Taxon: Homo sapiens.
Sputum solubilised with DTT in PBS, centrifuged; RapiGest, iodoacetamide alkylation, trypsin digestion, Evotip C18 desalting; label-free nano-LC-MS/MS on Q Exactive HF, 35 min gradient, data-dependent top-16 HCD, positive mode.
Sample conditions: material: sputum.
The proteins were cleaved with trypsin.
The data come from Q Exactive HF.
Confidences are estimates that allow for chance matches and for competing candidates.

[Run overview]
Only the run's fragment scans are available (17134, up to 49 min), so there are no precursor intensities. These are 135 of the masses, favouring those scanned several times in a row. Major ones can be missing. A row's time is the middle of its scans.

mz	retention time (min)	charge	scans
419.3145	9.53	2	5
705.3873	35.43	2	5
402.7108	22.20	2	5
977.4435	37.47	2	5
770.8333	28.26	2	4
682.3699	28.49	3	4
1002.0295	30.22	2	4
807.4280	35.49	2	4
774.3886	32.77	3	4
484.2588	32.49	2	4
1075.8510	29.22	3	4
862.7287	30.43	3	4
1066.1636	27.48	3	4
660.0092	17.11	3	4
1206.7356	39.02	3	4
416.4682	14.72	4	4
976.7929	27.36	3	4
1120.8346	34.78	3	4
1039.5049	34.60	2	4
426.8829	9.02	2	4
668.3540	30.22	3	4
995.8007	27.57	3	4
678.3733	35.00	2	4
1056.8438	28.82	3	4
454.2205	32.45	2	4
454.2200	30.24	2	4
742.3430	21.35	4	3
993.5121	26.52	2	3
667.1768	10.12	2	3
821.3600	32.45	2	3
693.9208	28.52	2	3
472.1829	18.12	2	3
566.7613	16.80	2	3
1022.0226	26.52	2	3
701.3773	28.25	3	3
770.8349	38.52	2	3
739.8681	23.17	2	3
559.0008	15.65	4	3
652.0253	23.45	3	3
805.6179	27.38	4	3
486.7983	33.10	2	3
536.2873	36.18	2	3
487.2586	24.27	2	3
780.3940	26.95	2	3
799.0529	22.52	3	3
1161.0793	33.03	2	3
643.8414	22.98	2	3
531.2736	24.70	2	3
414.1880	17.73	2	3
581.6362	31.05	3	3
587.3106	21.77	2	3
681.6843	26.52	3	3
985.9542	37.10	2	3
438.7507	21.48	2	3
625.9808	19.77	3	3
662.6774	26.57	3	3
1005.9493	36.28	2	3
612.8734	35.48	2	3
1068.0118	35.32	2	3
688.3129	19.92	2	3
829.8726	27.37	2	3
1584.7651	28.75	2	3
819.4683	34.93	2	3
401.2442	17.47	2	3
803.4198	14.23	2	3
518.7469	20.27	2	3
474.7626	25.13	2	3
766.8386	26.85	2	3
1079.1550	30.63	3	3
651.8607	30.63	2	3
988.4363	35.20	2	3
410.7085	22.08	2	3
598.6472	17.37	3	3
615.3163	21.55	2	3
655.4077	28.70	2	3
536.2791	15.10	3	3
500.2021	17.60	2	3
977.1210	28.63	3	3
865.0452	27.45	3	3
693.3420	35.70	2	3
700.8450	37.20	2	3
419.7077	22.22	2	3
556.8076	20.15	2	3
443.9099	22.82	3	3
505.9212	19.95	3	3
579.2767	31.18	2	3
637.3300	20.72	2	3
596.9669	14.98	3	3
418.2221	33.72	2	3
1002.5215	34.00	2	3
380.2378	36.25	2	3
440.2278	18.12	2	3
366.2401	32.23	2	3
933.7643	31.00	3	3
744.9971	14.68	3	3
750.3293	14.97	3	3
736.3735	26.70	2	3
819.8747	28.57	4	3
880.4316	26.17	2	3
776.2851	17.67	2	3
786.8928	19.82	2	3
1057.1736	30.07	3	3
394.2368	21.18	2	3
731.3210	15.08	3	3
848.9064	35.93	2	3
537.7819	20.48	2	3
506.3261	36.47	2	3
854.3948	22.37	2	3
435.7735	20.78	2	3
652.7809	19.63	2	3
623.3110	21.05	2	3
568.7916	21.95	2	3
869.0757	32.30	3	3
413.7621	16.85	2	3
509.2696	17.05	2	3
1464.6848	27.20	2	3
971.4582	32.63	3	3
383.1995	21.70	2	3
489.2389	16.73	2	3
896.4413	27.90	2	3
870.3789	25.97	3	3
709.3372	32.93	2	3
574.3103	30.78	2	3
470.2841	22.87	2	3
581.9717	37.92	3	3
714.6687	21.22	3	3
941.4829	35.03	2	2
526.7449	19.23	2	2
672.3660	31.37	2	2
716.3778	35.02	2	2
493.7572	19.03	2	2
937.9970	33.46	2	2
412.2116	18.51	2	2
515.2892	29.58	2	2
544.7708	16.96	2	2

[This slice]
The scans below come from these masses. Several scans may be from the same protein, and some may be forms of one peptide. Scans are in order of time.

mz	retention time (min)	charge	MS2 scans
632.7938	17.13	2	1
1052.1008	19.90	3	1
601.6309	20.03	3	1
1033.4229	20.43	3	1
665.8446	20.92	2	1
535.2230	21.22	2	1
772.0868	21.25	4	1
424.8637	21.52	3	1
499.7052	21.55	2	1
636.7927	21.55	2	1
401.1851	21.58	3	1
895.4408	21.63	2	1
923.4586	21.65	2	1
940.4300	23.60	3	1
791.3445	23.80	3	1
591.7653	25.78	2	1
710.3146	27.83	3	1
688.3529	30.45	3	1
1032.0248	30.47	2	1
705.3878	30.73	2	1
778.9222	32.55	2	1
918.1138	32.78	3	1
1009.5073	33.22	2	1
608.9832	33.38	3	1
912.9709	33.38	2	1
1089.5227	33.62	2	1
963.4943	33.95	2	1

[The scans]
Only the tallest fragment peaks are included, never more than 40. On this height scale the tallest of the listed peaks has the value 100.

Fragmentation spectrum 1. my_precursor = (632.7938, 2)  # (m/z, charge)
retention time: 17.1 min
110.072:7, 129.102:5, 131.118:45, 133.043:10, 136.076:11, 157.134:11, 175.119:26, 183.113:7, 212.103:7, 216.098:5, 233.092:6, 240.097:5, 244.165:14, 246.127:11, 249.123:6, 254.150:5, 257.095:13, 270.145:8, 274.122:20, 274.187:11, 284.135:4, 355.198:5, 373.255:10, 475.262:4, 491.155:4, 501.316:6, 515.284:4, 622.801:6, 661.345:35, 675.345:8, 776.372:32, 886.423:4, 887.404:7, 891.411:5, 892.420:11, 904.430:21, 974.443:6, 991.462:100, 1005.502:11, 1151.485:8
Fragment matches: y8 at 991.46 | y5 at 661.35 | y6 at 776.37 | y1 at 175.12 | y7 at 904.43 | b2 at 274.12 | a2 at 246.13 | y2 at 274.19 | imm(C(cam)) at 133.04 | y3 at 373.26 | y9 at 1151.49 | y7-17 at 887.40 | y4 at 501.32 | y8-17 at 974.44 | int SQ at 216.10 | int C(+57.02)SQD at 491.16 | y7-18 at 886.42
Plausible peptides:
#1 LC(+57.02)SQDC(+57.02)QVVR (0.99)
Protein: Mucin-5AC (MUC5AC, P98088)

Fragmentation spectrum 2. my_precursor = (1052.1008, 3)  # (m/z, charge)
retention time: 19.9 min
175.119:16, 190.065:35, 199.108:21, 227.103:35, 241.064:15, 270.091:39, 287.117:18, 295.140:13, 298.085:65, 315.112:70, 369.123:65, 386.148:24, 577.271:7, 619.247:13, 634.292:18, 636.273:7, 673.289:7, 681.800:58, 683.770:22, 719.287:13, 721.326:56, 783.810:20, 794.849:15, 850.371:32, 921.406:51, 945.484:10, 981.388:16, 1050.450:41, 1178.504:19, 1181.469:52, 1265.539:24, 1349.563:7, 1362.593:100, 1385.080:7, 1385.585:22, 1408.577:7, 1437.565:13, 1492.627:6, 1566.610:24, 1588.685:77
Fragment matches: y12 at 1362.59 | y14 at 1588.69 | b2 at 315.11 | y12^2 at 681.80 | y6 at 721.33 | y8 at 921.41 | y9 at 1050.45 | int EP at 227.10 | a1 at 190.07 | y7 at 850.37 | y11 at 1265.54 | b14 at 1566.61 | b3 at 386.15 | b12^2 at 683.77 | y25^2 iso1 at 1385.59 | int EP-28 at 199.11 | b14^2 at 783.81 | y10 at 1178.50 | a2 at 287.12 | y5 at 634.29 | y1 at 175.12 | y14^2 at 794.85 | b13^2 at 719.29 | b13 at 1437.57 | b11^2 at 619.25 | y12-17^2 at 673.29 | int PGDTQH at 636.27 | y25^2 at 1385.08 | y4 at 577.27
Plausible peptides:
#1 (+57.02)-C(+57.02)PAPGDTQHSEEAEPEPSQEAESGSWER (0.45)
Protein: Mucin-5AC (MUC5AC, P98088), if the peptide is right

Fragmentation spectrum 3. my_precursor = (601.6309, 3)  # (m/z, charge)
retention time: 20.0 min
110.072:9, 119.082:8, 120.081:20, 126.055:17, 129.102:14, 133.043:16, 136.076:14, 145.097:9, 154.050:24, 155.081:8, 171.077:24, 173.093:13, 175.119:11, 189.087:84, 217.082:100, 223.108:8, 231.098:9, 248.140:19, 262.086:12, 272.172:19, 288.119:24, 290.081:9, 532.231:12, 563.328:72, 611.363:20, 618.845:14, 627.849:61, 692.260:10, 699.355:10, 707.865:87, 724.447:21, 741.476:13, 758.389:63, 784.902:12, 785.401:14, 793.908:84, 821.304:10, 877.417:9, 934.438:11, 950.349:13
Fragment matches: b2 at 217.08 | y12^2 at 707.87 | a2 at 189.09 | y14^2 at 793.91 | y10^2 at 563.33 | y13^2 at 758.39 | y11^2 at 627.85 | b3 at 288.12 | y6-17 at 724.45 | y5-17 at 611.36 | y2 at 272.17 | imm(C(cam)) at 133.04 | y14-17^2 at 785.40 | y11-18^2 at 618.85 | int AT at 173.09 | y6 at 741.48 | int TC(+57.02) at 262.09 | y14-18^2 at 784.90 | y1 at 175.12 | y12-17^2 at 699.36 | int AT-28 at 145.10 | int C(+57.02)E at 290.08 | int AT-18 at 155.08
Plausible peptides:
#1 SEATC(+57.02)EGNNVISLRPR (0.99)
Protein: Mucin-5AC (MUC5AC, P98088)

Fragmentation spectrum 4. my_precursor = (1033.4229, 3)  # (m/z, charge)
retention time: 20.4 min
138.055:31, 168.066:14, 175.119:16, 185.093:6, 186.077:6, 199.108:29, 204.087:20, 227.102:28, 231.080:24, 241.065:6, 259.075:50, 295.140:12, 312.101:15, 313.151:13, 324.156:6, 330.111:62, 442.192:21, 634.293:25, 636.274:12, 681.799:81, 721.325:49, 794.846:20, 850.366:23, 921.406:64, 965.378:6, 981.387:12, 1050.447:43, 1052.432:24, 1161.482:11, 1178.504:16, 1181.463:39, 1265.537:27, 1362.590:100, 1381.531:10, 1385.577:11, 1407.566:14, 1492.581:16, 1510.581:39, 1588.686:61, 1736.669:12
Fragment matches: none made
Plausible peptides: no peptide assigned

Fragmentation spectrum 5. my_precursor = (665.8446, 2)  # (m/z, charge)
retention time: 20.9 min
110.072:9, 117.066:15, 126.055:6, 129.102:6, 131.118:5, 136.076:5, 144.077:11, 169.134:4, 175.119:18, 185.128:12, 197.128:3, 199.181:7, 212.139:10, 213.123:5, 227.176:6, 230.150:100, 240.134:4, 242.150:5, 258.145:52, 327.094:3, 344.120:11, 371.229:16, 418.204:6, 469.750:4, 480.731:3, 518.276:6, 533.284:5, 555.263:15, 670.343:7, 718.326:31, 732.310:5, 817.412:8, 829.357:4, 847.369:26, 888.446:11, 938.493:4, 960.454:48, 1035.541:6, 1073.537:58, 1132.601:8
Fragment matches: a2 at 230.15 | y8 at 1073.54 | b2 at 258.15 | y7 at 960.45 | y5 at 718.33 | y6 at 847.37 | y1 at 175.12 | b3 at 371.23 | a1 at 117.07 | y4 at 555.26 | imm(H) at 110.07 | int II-28 at 199.18 | y3 at 418.20 | int II at 227.18 | imm(Y) at 136.08 | y6-18 at 829.36 | b2-18 at 240.13 | y7^2 at 480.73
Plausible peptides:
#1 (+57.02)-SIILEYHQDR (0.30)
Protein: Mucin-5AC (MUC5AC, P98088), if the peptide is right

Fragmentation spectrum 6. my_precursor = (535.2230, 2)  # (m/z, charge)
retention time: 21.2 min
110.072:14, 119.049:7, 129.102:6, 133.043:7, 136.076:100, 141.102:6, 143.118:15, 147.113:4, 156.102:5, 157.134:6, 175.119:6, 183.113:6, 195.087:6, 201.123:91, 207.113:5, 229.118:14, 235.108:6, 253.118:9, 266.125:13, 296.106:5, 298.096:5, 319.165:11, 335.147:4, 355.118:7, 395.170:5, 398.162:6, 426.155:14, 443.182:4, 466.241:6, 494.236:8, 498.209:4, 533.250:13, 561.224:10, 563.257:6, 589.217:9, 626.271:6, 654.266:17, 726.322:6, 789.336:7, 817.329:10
Fragment matches: imm(Y) at 136.08 | a2 at 201.12 | b6 at 654.27 | imm(H) at 110.07 | int AGHC(+57.02) at 426.16 | b2 at 229.12 | int AGH at 266.13 | b7 at 817.33 | y2 at 253.12 | b5 at 494.24 | int GHC(+57.02) at 355.12 | a7 at 789.34 | imm(C(cam)) at 133.04 | a6 at 626.27 | a5 at 466.24 | y2-18 at 235.11 | int GH at 195.09 | int HC(+57.02) at 298.10
Plausible peptides:
#1 DLAGHC(+57.02)YYA (0.60)
Protein: Mucin-5AC (MUC5AC, P98088), if the peptide is right

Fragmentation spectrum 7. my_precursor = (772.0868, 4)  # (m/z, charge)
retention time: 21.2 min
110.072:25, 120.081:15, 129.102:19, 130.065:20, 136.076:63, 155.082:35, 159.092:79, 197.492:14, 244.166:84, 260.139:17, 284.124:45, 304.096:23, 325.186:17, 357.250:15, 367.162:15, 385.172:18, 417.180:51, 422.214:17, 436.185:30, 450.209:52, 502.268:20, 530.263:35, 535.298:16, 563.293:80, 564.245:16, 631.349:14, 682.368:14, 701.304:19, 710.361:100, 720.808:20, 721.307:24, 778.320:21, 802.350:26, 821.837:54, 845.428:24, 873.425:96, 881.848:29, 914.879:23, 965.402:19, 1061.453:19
Fragment matches: b6 at 710.36 | b7 at 873.43 | b5 at 563.29 | imm(W) at 159.09 | imm(Y) at 136.08 | y14^2 at 821.84 | b4 at 450.21 | int PGE at 284.12 | int PG at 155.08 | y3 at 436.19 | y6 at 802.35 | imm(H) at 110.07 | y12^2 iso1 at 721.31 | a7 at 845.43 | y15^2 at 914.88 | y13^2 at 778.32 | y12^2 at 720.81 | y8 at 1061.45 | y5 at 701.30 | y16^2 at 965.40 | y1-18 at 129.10 | int PGET at 385.17 | a4 at 422.21 | a5 at 535.30 | y4 at 564.25 | imm(F) at 120.08 | a6 at 682.37
Plausible peptides:
#1 (+57.02)-SPAHLFYPGETWSDAGNHC(+57.02)VTHQC(+57.02)EK (0.60)
#2 SPAH(+57.02)LFYPGETWSDAGNHC(+57.02)VTHQC(+57.02)EK (0.15)
Protein: Mucin-5AC (MUC5AC, P98088), if the peptide is right

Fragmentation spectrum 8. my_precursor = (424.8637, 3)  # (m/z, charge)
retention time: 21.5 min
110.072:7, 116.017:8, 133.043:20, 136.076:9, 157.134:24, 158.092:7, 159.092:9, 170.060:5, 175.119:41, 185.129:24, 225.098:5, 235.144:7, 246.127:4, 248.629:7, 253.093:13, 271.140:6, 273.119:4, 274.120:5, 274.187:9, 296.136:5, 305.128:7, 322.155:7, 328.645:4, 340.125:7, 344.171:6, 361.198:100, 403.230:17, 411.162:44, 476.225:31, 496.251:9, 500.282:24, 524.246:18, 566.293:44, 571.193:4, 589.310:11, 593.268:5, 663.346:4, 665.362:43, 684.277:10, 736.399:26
Fragment matches: y2 at 361.20 | b4 at 411.16 | y1 at 175.12 | y3 at 476.23 | imm(C(cam)) at 133.04 | b5 at 524.25 | int HD at 253.09 | y4 at 589.31 | b6 at 684.28 | imm(W) at 159.09 | a5 at 496.25 | int SHD at 340.13 | imm(H) at 110.07 | y1-17 at 158.09 | y2-17 at 344.17 | b3 at 296.14 | int SH at 225.10 | int IC(+57.02) at 274.12 | int IC(+57.02)-28 at 246.13
Plausible peptides:
#1 ASHDIC(+57.02)IDWR (0.99)
Protein: Mucin-5AC (MUC5AC, P98088)

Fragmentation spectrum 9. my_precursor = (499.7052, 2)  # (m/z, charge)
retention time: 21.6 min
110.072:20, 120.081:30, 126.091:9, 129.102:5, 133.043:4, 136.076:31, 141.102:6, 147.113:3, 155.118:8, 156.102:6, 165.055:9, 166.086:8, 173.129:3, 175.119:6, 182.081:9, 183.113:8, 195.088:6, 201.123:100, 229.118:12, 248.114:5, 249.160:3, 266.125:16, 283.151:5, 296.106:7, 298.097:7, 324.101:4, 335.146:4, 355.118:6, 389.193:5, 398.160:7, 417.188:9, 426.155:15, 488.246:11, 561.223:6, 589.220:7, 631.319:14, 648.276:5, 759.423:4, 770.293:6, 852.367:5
Fragment matches: none made
Plausible peptides: no confident match

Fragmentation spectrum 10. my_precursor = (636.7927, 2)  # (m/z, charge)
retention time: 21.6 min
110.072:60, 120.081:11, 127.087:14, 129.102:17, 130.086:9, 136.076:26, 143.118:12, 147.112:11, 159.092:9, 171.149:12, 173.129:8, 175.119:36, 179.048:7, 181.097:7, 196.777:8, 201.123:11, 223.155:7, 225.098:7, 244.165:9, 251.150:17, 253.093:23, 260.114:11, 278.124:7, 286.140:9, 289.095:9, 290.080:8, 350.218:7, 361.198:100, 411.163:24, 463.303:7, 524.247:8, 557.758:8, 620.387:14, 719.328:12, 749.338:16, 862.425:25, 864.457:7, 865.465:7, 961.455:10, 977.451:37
Same neutral mass as scan 8, at another charge and at about the same time. Recurring here: scan 8's b4, b5, y1 and y2.
Fragment matches: y2 at 361.20 | imm(H) at 110.07 | y7 at 977.45 | y1 at 175.12 | y6 at 862.43 | b4 at 411.16 | int HD at 253.09 | y5 at 749.34 | imm(W) at 159.09 | y8^2 at 557.76 | b5 at 524.25 | b3-18 at 278.12 | int SH at 225.10
Plausible peptides:
#1 ASHDIC(+57.02)IDWR (0.99)
Protein: Mucin-5AC (MUC5AC, P98088)

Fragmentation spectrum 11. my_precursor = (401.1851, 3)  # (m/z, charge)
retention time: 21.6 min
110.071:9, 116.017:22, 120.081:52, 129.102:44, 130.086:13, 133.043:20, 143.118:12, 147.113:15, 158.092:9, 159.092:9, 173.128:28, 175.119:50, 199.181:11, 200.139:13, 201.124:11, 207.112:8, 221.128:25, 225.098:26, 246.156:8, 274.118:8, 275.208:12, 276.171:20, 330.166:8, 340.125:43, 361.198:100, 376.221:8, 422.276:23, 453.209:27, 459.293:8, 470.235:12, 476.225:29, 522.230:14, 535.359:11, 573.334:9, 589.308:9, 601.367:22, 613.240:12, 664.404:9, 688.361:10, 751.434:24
Against scan 8, the neutral mass is about 71.04 Da lighter. The peaks in common include that scan's y1, y2, y3 and y4. Moved by the same mass: scan 8's b3 to 225.10 (b2 here), b4 to 340.13 (b3 here), b5 to 453.21 (b4 here), b6 to 613.24 (b5 here).
Fragment matches: y2 at 361.20 | y1 at 175.12 | b3 at 340.13 | y3 at 476.23 | b4 at 453.21 | b2 at 225.10 | imm(C(cam)) at 133.04 | b5 at 613.24 | imm(W) at 159.09 | y4 at 589.31 | y1-17 at 158.09 | imm(H) at 110.07
Plausible peptides:
#1 SHDIC(+57.02)IDWR (0.99)
Protein: Mucin-5AC (MUC5AC, P98088)

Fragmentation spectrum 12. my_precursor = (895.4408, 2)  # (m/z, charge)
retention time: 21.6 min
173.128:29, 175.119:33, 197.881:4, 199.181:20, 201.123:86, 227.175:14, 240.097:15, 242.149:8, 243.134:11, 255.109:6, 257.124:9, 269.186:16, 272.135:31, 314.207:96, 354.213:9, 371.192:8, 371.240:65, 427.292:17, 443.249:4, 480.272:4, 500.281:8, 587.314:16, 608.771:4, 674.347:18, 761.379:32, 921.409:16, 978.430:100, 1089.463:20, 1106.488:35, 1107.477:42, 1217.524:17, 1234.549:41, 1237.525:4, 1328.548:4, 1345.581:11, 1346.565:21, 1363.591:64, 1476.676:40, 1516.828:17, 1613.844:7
Fragment matches: y9 at 978.43 | b3 at 314.21 | b2 at 201.12 | y3 at 371.24 | y12 at 1363.59 | y11 at 1234.55 | y13 at 1476.68 | y10 at 1106.49 | y1 at 175.12 | y7 at 761.38 | a2 at 173.13 | y12-17 at 1346.57 | int LI-28 at 199.18 | y10-17 at 1089.46 | y6 at 674.35 | b4 at 427.29 | y11-17 at 1217.52 | y5 at 587.31 | y8 at 921.41 | int LI at 227.18 | y12-18 at 1345.58 | int IQ(+0.98) at 243.13 | int QQ at 257.12 | y3-17 at 354.21 | y4 at 500.28 | int IQ(+0.98)Q at 371.19 | y11-18^2 at 608.77
Plausible peptides:
#1 SLIIQ(+0.98)QQGC(+57.02)SSSEPVR (0.99)
Protein: Mucin-5AC (MUC5AC, P98088)

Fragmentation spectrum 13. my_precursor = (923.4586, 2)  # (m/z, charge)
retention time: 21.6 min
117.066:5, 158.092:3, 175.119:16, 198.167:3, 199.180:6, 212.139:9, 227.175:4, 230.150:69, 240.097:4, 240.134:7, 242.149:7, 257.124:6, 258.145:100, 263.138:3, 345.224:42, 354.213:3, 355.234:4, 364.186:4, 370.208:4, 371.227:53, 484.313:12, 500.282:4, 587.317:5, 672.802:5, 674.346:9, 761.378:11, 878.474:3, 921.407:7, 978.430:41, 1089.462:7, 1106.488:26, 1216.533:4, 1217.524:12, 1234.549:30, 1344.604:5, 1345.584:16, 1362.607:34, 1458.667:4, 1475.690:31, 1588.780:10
Compared with scan 12, the neutral mass is about 56.04 Da heavier. Recurring here: scan 12's y4, y5, y6, y7, y8, y9, y10 and y11.
Fragment matches: b2 at 258.15 | a2 at 230.15 | b3 at 371.23 | y9 at 978.43 | y12 at 1362.61 | b13 at 1475.69 | y11 at 1234.55 | y10 at 1106.49 | y1 at 175.12 | y12-17 at 1345.58 | y11-17 at 1217.52 | b4 at 484.31 | y7 at 761.38 | y14 at 1588.78 | y6 at 674.35 | int IQ at 242.15 | y10-17 at 1089.46 | b2-18 at 240.13 | y8 at 921.41 | int LI-28 at 199.18 | int QQ at 257.12 | y5 at 587.32 | y12-18 at 1344.60 | a1 at 117.07 | y12-18^2 at 672.80 | int LI at 227.18 | int IQQ at 370.21 | y4 at 500.28 | y11-18 at 1216.53 | int IIQ at 355.23 | y3-17 at 354.21 | y1-17 at 158.09
Plausible peptides:
#1 (+57.02)-SLIIQQQGC(+57.02)SSSEPVR (0.70)
Protein: Mucin-5AC (MUC5AC, P98088), if the peptide is right

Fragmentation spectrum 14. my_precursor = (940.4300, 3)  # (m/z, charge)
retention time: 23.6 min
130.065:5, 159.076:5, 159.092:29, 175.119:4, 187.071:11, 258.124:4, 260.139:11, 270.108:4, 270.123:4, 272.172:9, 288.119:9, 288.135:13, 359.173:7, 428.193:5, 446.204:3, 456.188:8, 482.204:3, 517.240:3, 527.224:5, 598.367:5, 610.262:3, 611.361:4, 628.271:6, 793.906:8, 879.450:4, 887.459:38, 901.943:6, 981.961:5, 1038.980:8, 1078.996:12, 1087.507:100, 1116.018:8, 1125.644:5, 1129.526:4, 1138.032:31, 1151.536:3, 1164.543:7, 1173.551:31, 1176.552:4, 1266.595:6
Compared with scan 3, the neutral mass is about 1016.40 Da heavier. Recurring here: that scan's y1, y2 and y14^2. Shifted by that mass, divided by the ion's charge: that scan's y13^2 to 1266.60 (y22^2 here).
Fragment matches: y19^2 at 1087.51 | y20^2 at 1138.03 | y21^2 at 1173.55 | imm(W) at 159.09 | int TW at 288.14 | y19-17^2 at 1079.00 | b2 at 187.07 | int TW-28 at 260.14 | b3 at 288.12 | y2 at 272.17 | b4-18 at 456.19 | y18^2 at 1038.98 | y14^2 at 793.91 | int TWA at 359.17 | y21-18^2 at 1164.54 | y22^2 at 1266.60 | y16^2 at 901.94 | b6-18 at 628.27 | a2 at 159.08 | y10 at 1125.64 | b5-18 at 527.22 | y17^2 at 981.96 | int TW-18 at 270.12 | y5-17 at 611.36 | int WA at 258.12 | y1 at 175.12 | b3-18 at 270.11 | y20-17^2 at 1129.53
Plausible peptides:
#1 GETWATPNC(+57.02)SEATC(+57.02)EGNNVISLRPR (0.99)
Protein: Mucin-5AC (MUC5AC, P98088)

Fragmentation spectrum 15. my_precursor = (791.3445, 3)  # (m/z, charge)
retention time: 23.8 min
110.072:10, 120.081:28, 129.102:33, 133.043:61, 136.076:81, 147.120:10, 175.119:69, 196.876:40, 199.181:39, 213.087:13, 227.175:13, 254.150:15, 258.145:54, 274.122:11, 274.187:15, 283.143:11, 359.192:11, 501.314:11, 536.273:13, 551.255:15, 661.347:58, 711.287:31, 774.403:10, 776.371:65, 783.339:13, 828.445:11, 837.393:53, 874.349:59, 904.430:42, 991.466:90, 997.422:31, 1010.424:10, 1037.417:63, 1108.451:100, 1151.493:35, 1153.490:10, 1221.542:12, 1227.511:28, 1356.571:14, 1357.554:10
Fragment matches: b9 at 1108.45 | y8 at 991.47 | imm(Y) at 136.08 | y1 at 175.12 | y6 at 776.37 | b8 at 1037.42 | imm(C(cam)) at 133.04 | b7 at 874.35 | y5 at 661.35 | a2 at 258.15 | y7 at 904.43 | y9 at 1151.49 | b6 at 711.29 | b5 at 551.26 | y2 at 274.19 | b10 at 1221.54 | y4 at 501.31 | int LC(+57.02) at 274.12 | imm(H) at 110.07
Plausible peptides:
#1 (+57.02)-DLAGHC(+57.02)YYALC(+57.02)SQDC(+57.02)QVVR (0.30)
#2 DLAGH(+57.02)C(+57.02)YYALC(+57.02)SQDC(+57.02)QVVR (0.30)
#3 D(+57.02)LAGHC(+57.02)YYALC(+57.02)SQDC(+57.02)QVVR (0.05)
Protein: Mucin-5AC (MUC5AC, P98088), if the peptide is right

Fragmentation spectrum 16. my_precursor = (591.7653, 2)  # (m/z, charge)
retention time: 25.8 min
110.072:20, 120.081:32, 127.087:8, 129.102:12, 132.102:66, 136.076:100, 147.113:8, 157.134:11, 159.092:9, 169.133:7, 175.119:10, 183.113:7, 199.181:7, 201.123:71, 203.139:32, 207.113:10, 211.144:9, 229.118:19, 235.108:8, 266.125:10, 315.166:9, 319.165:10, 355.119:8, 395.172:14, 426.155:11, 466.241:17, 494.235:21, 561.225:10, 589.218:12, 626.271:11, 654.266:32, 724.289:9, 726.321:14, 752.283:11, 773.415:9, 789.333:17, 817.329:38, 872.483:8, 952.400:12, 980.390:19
Fragment matches: imm(Y) at 136.08 | a2 at 201.12 | y1 at 132.10 | b7 at 817.33 | y2 at 203.14 | b6 at 654.27 | b5 at 494.24 | imm(H) at 110.07 | b8 at 980.39 | b2 at 229.12 | a5 at 466.24 | a7 at 789.33 | a8 at 952.40 | int AGHC(+57.02) at 426.16 | a6 at 626.27 | int YA-28 at 207.11 | int AGH at 266.13 | int GHC(+57.02) at 355.12 | int YA at 235.11
Plausible peptides:
#1 DLAGHC(+57.02)YYAL (0.99)
Protein: Mucin-5AC (MUC5AC, P98088)

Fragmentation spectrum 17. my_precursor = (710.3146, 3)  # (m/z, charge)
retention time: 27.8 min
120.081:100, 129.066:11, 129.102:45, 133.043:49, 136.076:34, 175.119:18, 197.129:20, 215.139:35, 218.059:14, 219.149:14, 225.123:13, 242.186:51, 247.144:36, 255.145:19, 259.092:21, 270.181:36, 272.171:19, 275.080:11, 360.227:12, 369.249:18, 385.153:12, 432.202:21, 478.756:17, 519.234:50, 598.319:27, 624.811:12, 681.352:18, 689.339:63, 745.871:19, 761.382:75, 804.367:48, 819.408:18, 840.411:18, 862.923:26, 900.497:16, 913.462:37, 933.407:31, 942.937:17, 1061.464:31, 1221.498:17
Fragment matches: imm(F) at 120.08 | b6 at 761.38 | y6 at 689.34 | a2 at 242.19 | y4 at 519.23 | imm(C(cam)) at 133.04 | y7 at 804.37 | a1 at 129.10 | b2 at 270.18 | imm(Y) at 136.08 | y10 at 1061.46 | y8 at 933.41 | b5 at 598.32 | y3 at 432.20 | y2 at 272.17 | y2-17 at 255.15 | b3 at 369.25 | y1 at 175.12 | y11 at 1221.50 | int C(+57.02)G at 218.06 | int GA at 129.07
Plausible peptides:
#1 (+57.02)-VLVDNYFC(+57.02)GAEDGLSC(+57.02)PR (0.40)
Protein: Mucin-5AC (MUC5AC, P98088), if the peptide is right

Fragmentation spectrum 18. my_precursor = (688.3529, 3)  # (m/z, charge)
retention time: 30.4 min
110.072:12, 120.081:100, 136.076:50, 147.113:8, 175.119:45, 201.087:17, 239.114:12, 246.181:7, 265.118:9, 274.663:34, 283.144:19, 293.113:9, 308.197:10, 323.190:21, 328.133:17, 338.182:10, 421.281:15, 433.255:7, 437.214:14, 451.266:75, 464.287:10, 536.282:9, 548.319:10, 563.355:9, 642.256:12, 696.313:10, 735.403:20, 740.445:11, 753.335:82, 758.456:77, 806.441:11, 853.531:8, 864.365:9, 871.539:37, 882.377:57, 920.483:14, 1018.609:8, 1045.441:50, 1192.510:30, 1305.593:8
Fragment matches: imm(F) at 120.08 | y6 at 753.34 | b7 at 758.46 | b4 at 451.27 | y7 at 882.38 | y8 at 1045.44 | imm(Y) at 136.08 | y1 at 175.12 | b8 at 871.54 | b5^2 at 274.66 | y9 at 1192.51 | b6^2 at 323.19 | int IPPL at 421.28 | y3 at 437.21 | imm(H) at 110.07 | b2 at 239.11 | b7-18 at 740.45 | b5 at 548.32 | y5 at 696.31 | int IPP at 308.20 | b3 at 338.18 | int YE at 293.11 | y7-18 at 864.37 | int YE-28 at 265.12 | y4 at 536.28 | b9 at 1018.61 | b8-18 at 853.53 | y10 at 1305.59 | b4-18 at 433.26
Plausible peptides:
#1 HTVIPPLLFYEGC(+57.02)VFDR (0.99)
Protein: Mucin-5AC (MUC5AC, P98088)

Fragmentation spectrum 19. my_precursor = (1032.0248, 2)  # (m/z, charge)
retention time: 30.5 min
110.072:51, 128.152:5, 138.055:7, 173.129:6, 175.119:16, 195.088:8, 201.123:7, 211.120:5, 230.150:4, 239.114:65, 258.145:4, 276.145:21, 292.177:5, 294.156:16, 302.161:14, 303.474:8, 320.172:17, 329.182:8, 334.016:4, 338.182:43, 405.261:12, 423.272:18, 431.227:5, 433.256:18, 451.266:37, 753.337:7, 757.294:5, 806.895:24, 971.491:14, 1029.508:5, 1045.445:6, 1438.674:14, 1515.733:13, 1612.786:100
The same neutral mass as scan 18, in a different charge state and at about the same time. The peaks in common include that scan's b2, b3, b4, y1, y6 and y8.
Fragment matches: y13 at 1612.79 | b2 at 239.11 | imm(H) at 110.07 | b3 at 338.18 | b4 at 451.27 | y13^2 at 806.90 | b4-18 at 433.26 | a4 at 423.27 | b3-18 at 320.17 | y1 at 175.12 | y12 at 1515.73 | y6 at 753.34 | int TV at 201.12 | int TV-28 at 173.13 | y8 at 1045.45 | a2 at 211.12
Plausible peptides:
#1 HTVIPPLLFYEGC(+57.02)VFDR (0.90)
Protein: Mucin-5AC (MUC5AC, P98088)

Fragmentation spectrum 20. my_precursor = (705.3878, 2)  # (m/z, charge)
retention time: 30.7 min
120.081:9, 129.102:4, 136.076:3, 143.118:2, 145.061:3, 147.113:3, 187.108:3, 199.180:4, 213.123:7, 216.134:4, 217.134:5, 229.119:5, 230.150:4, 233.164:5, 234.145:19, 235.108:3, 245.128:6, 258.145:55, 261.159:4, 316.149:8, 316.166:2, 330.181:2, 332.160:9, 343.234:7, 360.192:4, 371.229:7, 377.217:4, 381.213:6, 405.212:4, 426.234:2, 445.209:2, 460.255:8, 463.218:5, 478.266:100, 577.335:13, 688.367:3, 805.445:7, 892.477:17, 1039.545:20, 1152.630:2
Fragment matches: y4 at 478.27 | b3 at 258.15 | y9 at 1039.55 | y2 at 234.15 | y8 at 892.48 | y5 at 577.34 | imm(F) at 120.08 | int PFS at 332.16 | int SVE at 316.15 | y4-18 at 460.26 | y7 at 805.45 | a4 at 343.23 | b4 at 371.23 | y3 at 381.21 | int PF at 245.13 | int PF-28 at 217.13 | int FSVE at 463.22 | int IF-28 at 233.16 | int VE at 229.12 | y2-18 at 216.13 | a3 at 230.15 | int IF at 261.16 | y1-18 at 129.10 | int SV at 187.11 | y6-18 at 688.37 | b2 at 145.06 | int FS at 235.11 | y1 at 147.11 | y10 at 1152.63
Plausible peptides:
#1 SGLIFSVEVPFSK (0.99)
Protein: Mucin-5AC (MUC5AC, P98088)

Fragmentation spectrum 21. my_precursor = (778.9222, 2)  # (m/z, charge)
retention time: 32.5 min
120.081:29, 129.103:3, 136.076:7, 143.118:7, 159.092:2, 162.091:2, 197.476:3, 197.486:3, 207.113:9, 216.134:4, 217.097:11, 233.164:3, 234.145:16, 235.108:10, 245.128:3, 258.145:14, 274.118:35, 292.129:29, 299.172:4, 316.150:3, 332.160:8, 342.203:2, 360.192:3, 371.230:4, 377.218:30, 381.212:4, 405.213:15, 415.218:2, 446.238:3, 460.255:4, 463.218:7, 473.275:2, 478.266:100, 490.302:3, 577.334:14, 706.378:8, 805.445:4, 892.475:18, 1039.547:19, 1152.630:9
Against scan 20, this peptide measures about 147.07 Da heavier. Recurring here: scan 20's y2, y3, y4, y5, y7, y8, y9 and y10. Moved by the same mass: that scan's b2 to 292.13 (b3 here), b3 to 405.21 (b4 here).
Fragment matches: y4 at 478.27 | b3-18 at 274.12 | a4 at 377.22 | b3 at 292.13 | imm(F) at 120.08 | y9 at 1039.55 | y8 at 892.48 | y2 at 234.15 | b4 at 405.21 | int SGL at 258.15 | y5 at 577.33 | b2-18 at 217.10 | b2 at 235.11 | a2 at 207.11 | y10 at 1152.63 | y6 at 706.38 | int PFS at 332.16 | int FSVE at 463.22 | int SGLI at 371.23 | y3 at 381.21 | y4-18 at 460.26 | y2-18 at 216.13 | y7 at 805.45 | int SVE at 316.15 | int PF at 245.13 | y1-18 at 129.10 | int SVEV at 415.22
Plausible peptides:
#1 FSGLIFSVEVPFSK (0.99)
Protein: Mucin-5AC (MUC5AC, P98088)

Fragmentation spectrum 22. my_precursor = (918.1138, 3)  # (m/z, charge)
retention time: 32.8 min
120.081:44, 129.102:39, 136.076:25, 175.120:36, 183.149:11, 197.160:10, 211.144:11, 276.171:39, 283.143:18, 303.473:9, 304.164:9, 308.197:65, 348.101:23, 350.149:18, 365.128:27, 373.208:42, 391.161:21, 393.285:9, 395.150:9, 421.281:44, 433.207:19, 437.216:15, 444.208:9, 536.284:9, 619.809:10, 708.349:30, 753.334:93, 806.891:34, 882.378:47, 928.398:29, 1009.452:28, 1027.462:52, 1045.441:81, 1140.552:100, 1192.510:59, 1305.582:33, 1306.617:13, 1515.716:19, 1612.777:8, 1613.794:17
Compared with scan 18, the neutral mass is about 689.28 Da heavier. Shared peaks include that scan's y1, y3, y4, y6, y7, y8, y9 and y10. Shifted by that mass: scan 18's b2 to 928.40 (b7 here), b3 to 1027.46 (b8 here), b4 to 1140.55 (b9 here).
Fragment matches: b9 at 1140.55 | y6 at 753.33 | y8 at 1045.44 | int IPP at 308.20 | y9 at 1192.51 | b8 at 1027.46 | y7 at 882.38 | imm(F) at 120.08 | int IPPL at 421.28 | a1 at 129.10 | a2 at 276.17 | y1 at 175.12 | y13^2 at 806.89 | y10 at 1305.58 | int PC(+57.02)HTVI at 708.35 | b7 at 928.40 | b8-18 at 1009.45 | imm(Y) at 136.08 | b3 at 433.21 | y12 at 1515.72 | y3 at 437.22 | int IP at 211.14 | int IP-28 at 183.15 | y4 at 536.28 | b2 at 304.16 | int PC(+57.02)H at 395.15 | y13 at 1612.78
Plausible peptides:
#1 (+57.02)-VFEPC(+57.02)HTVIPPLLFYEGC(+57.02)VFDR (0.70)
Protein: Mucin-5AC (MUC5AC, P98088), if the peptide is right

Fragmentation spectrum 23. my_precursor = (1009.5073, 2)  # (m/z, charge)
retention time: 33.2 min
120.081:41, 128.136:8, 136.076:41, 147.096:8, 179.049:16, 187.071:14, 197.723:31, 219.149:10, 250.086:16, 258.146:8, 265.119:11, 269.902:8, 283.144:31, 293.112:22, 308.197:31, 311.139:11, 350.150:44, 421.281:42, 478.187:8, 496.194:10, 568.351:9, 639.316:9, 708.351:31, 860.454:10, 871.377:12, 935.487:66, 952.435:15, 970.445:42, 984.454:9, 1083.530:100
Fragment matches: b9 at 1083.53 | y8 at 935.49 | int IPPL at 421.28 | b8 at 970.45 | imm(Y) at 136.08 | imm(F) at 120.08 | int FY-28 at 283.14 | int IPP at 308.20 | int PC(+57.02)HTVI at 708.35 | int YE at 293.11 | b8-18 at 952.44 | y2-18 at 187.07 | b7 at 871.38 | int FY at 311.14 | int YE-28 at 265.12 | int PC(+57.02)HT at 496.19 | a2 at 219.15 | b11^2 at 639.32 | int PPLLF at 568.35
Plausible peptides:
#1 VFEPC(+57.02)HTVIPPLLFYEG (0.90)
Protein: Mucin-5AC (MUC5AC, P98088)

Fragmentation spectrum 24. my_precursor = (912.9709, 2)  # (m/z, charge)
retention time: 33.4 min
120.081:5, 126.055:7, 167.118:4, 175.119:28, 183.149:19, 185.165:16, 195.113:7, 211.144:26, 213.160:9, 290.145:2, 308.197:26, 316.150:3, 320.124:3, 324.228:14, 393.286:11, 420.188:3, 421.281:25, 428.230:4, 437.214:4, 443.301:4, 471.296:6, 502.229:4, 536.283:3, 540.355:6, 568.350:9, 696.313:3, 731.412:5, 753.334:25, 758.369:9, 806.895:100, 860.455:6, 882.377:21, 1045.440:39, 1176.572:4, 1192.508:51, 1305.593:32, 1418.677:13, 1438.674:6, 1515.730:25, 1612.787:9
Against scan 19, this peptide measures about 238.11 Da lighter. Shared peaks include that scan's y1, y6, y8, y12, y13 and y13^2. Moved by the same mass: that scan's b4 to 213.16 (b2 here).
Fragment matches: y13^2 at 806.90 | y9 at 1192.51 | y8 at 1045.44 | y10 at 1305.59 | y1 at 175.12 | int IP at 211.14 | int IPP at 308.20 | int IPPL at 421.28 | y6 at 753.33 | y12 at 1515.73 | y7 at 882.38 | int IP-28 at 183.15 | a2 at 185.17 | int PLL at 324.23 | y11 at 1418.68 | y12^2 at 758.37 | y13 at 1612.79 | b2 at 213.16 | int PPLLF at 568.35 | int PP at 195.11 | int PLLF at 471.30 | imm(F) at 120.08 | int PPLLFY at 731.41 | int PP-28 at 167.12 | y3 at 437.21 | y4 at 536.28 | y5 at 696.31 | y3-17 at 420.19 | y2 at 290.15
Plausible peptides:
#1 VIPPLLFYEGC(+57.02)VFDR (0.99)
Protein: Mucin-5AC (MUC5AC, P98088)

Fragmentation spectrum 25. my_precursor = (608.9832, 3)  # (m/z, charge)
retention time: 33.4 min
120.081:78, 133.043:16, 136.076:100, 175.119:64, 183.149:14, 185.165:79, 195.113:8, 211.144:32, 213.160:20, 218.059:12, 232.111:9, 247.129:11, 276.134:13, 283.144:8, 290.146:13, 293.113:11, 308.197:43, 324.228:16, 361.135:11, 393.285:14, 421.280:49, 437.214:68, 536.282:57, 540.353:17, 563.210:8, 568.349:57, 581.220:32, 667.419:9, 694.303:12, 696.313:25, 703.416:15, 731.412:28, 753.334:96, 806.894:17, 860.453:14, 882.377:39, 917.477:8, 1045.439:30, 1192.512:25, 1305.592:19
The same neutral mass as scan 24, at another charge and at about the same time. The peaks in common include that scan's y4, y5, y6, y7, y8, y9, y10 and y13^2.
Fragment matches: imm(Y) at 136.08 | y6 at 753.33 | a2 at 185.17 | imm(F) at 120.08 | y3 at 437.21 | y1 at 175.12 | int PPLLF at 568.35 | y4 at 536.28 | int IPPL at 421.28 | int IPP at 308.20 | y7 at 882.38 | int IP at 211.14 | y8 at 1045.44 | int PPLLFY at 731.41 | y5 at 696.31 | y9 at 1192.51 | b2 at 213.16 | y10 at 1305.59 | y13^2 at 806.89 | int PLL at 324.23 | imm(C(cam)) at 133.04 | int IP-28 at 183.15 | y2 at 290.15 | int GC(+57.02) at 218.06 | int YE at 293.11 | int PP at 195.11
Plausible peptides:
#1 VIPPLLFYEGC(+57.02)VFDR (0.99)
Protein: Mucin-5AC (MUC5AC, P98088)

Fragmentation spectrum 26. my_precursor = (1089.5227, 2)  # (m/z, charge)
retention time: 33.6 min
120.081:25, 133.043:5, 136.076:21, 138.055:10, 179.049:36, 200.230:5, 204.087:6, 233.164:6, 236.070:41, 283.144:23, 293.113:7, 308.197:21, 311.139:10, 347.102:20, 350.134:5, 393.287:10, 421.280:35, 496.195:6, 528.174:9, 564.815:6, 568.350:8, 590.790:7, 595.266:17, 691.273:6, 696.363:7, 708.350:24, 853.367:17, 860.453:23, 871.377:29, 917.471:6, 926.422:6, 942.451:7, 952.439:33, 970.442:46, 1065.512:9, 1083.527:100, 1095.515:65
Relative to scan 23, this peptide measures about 160.03 Da heavier. Shared peaks include scan 23's b7, b8 and b9. Moved by the same mass: scan 23's y8 to 1095.52 (y9 here).
Fragment matches: b9 at 1083.53 | y9 at 1095.52 | b8 at 970.44 | y2 at 236.07 | y1 at 179.05 | int IPPL at 421.28 | b8-18 at 952.44 | b7 at 871.38 | imm(F) at 120.08 | int PC(+57.02)HTVI at 708.35 | int FY-28 at 283.14 | int IPP at 308.20 | imm(Y) at 136.08 | y3-18 at 347.10 | int PC(+57.02)HTV at 595.27 | b7-18 at 853.37 | int FY at 311.14 | y4 at 528.17 | b9-18 at 1065.51 | int PPLLF at 568.35 | int YE at 293.11 | a8 at 942.45 | b10^2 at 590.79 | int PC(+57.02)HT at 496.20 | int YEG at 350.13 | imm(C(cam)) at 133.04
Plausible peptides:
#1 VFEPC(+57.02)HTVIPPLLFYEGC(+57.02) (0.90)
Protein: Mucin-5AC (MUC5AC, P98088)

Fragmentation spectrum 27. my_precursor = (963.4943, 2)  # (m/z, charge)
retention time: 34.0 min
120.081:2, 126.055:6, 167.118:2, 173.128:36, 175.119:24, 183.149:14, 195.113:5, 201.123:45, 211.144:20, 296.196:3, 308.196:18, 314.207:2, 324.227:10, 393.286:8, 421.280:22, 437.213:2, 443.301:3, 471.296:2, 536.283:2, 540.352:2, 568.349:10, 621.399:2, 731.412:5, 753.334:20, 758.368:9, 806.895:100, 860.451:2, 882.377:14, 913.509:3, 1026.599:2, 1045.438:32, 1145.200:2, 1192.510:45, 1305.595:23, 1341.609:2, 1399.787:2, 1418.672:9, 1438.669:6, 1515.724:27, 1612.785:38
Compared with scan 25, this peptide measures about 101.05 Da heavier. The peaks in common include that scan's y3, y4, y6, y7, y8, y9, y10 and y13^2. Shifted by that mass: that scan's b2 to 314.21 (b3 here).
Fragment matches: y13^2 at 806.90 | b2 at 201.12 | y9 at 1192.51 | y13 at 1612.79 | a2 at 173.13 | y8 at 1045.44 | y12 at 1515.72 | y1 at 175.12 | y10 at 1305.60 | int IPPL at 421.28 | y6 at 753.33 | int IP at 211.14 | int IPP at 308.20 | y7 at 882.38 | int IP-28 at 183.15 | int PPLLF at 568.35 | int PLL at 324.23 | y11 at 1418.67 | y12^2 at 758.37 | int PPLLFY at 731.41 | int PP at 195.11 | b3-18 at 296.20 | int PLLF at 471.30 | y3 at 437.21 | imm(F) at 120.08 | b3 at 314.21 | int PP-28 at 167.12 | b9-18 at 1026.60 | b6 at 621.40 | y4 at 536.28
Plausible peptides:
#1 TVIPPLLFYEGC(+57.02)VFDR (0.99)
Protein: Mucin-5AC (MUC5AC, P98088)

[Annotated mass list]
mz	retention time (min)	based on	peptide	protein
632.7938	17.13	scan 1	LC(+57.02)SQDC(+57.02)QVVR	MUC5AC
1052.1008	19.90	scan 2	(+57.02)-C(+57.02)PAPGDTQHSEEAEPEPSQEAESGSWER (only a guess)	MUC5AC, if the peptide is right
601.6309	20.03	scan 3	SEATC(+57.02)EGNNVISLRPR	MUC5AC
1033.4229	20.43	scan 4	unlabelled	-
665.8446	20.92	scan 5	(+57.02)-SIILEYHQDR (only a guess)	MUC5AC, if the peptide is right
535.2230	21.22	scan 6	DLAGHC(+57.02)YYA (uncertain)	MUC5AC, if the peptide is right
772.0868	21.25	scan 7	(+57.02)-SPAHLFYPGETWSDAGNHC(+57.02)VTHQC(+57.02)EK (uncertain)	MUC5AC, if the peptide is right
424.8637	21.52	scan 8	ASHDIC(+57.02)IDWR	MUC5AC
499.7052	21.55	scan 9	unlabelled	-
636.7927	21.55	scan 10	ASHDIC(+57.02)IDWR	MUC5AC
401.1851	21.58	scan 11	SHDIC(+57.02)IDWR	MUC5AC
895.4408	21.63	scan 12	SLIIQ(+0.98)QQGC(+57.02)SSSEPVR	MUC5AC
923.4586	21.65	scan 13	(+57.02)-SLIIQQQGC(+57.02)SSSEPVR (uncertain)	MUC5AC, if the peptide is right
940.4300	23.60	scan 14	GETWATPNC(+57.02)SEATC(+57.02)EGNNVISLRPR	MUC5AC
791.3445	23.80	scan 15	(+57.02)-DLAGHC(+57.02)YYALC(+57.02)SQDC(+57.02)QVVR (only a guess)	MUC5AC, if the peptide is right
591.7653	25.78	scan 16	DLAGHC(+57.02)YYAL	MUC5AC
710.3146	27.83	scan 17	(+57.02)-VLVDNYFC(+57.02)GAEDGLSC(+57.02)PR (only a guess)	MUC5AC, if the peptide is right
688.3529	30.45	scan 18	HTVIPPLLFYEGC(+57.02)VFDR	MUC5AC
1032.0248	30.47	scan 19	HTVIPPLLFYEGC(+57.02)VFDR	MUC5AC
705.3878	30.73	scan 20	SGLIFSVEVPFSK	MUC5AC
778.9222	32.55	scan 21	FSGLIFSVEVPFSK	MUC5AC
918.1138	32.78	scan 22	(+57.02)-VFEPC(+57.02)HTVIPPLLFYEGC(+57.02)VFDR (uncertain)	MUC5AC, if the peptide is right
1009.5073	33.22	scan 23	VFEPC(+57.02)HTVIPPLLFYEG	MUC5AC
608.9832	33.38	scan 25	VIPPLLFYEGC(+57.02)VFDR	MUC5AC
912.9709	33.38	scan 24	VIPPLLFYEGC(+57.02)VFDR	MUC5AC
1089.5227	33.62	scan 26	VFEPC(+57.02)HTVIPPLLFYEGC(+57.02)	MUC5AC
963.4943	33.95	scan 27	TVIPPLLFYEGC(+57.02)VFDR	MUC5AC

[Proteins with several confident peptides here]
- Scans 1, 3, 8, 10, 11, 12, 14, 16, 18, 19, 20, 21, 23, 24, 25, 26 and 27: 14 peptides of Mucin-5AC (MUC5AC, P98088). These scans cover residues 4802-4820, 4862-4886, 5041-5054, 5154-5175, 5196-5205 and 5538-5553 of its 5654 residues. Scans 2, 5, 6, 7, 13, 15, 17 and 22 may belong here too.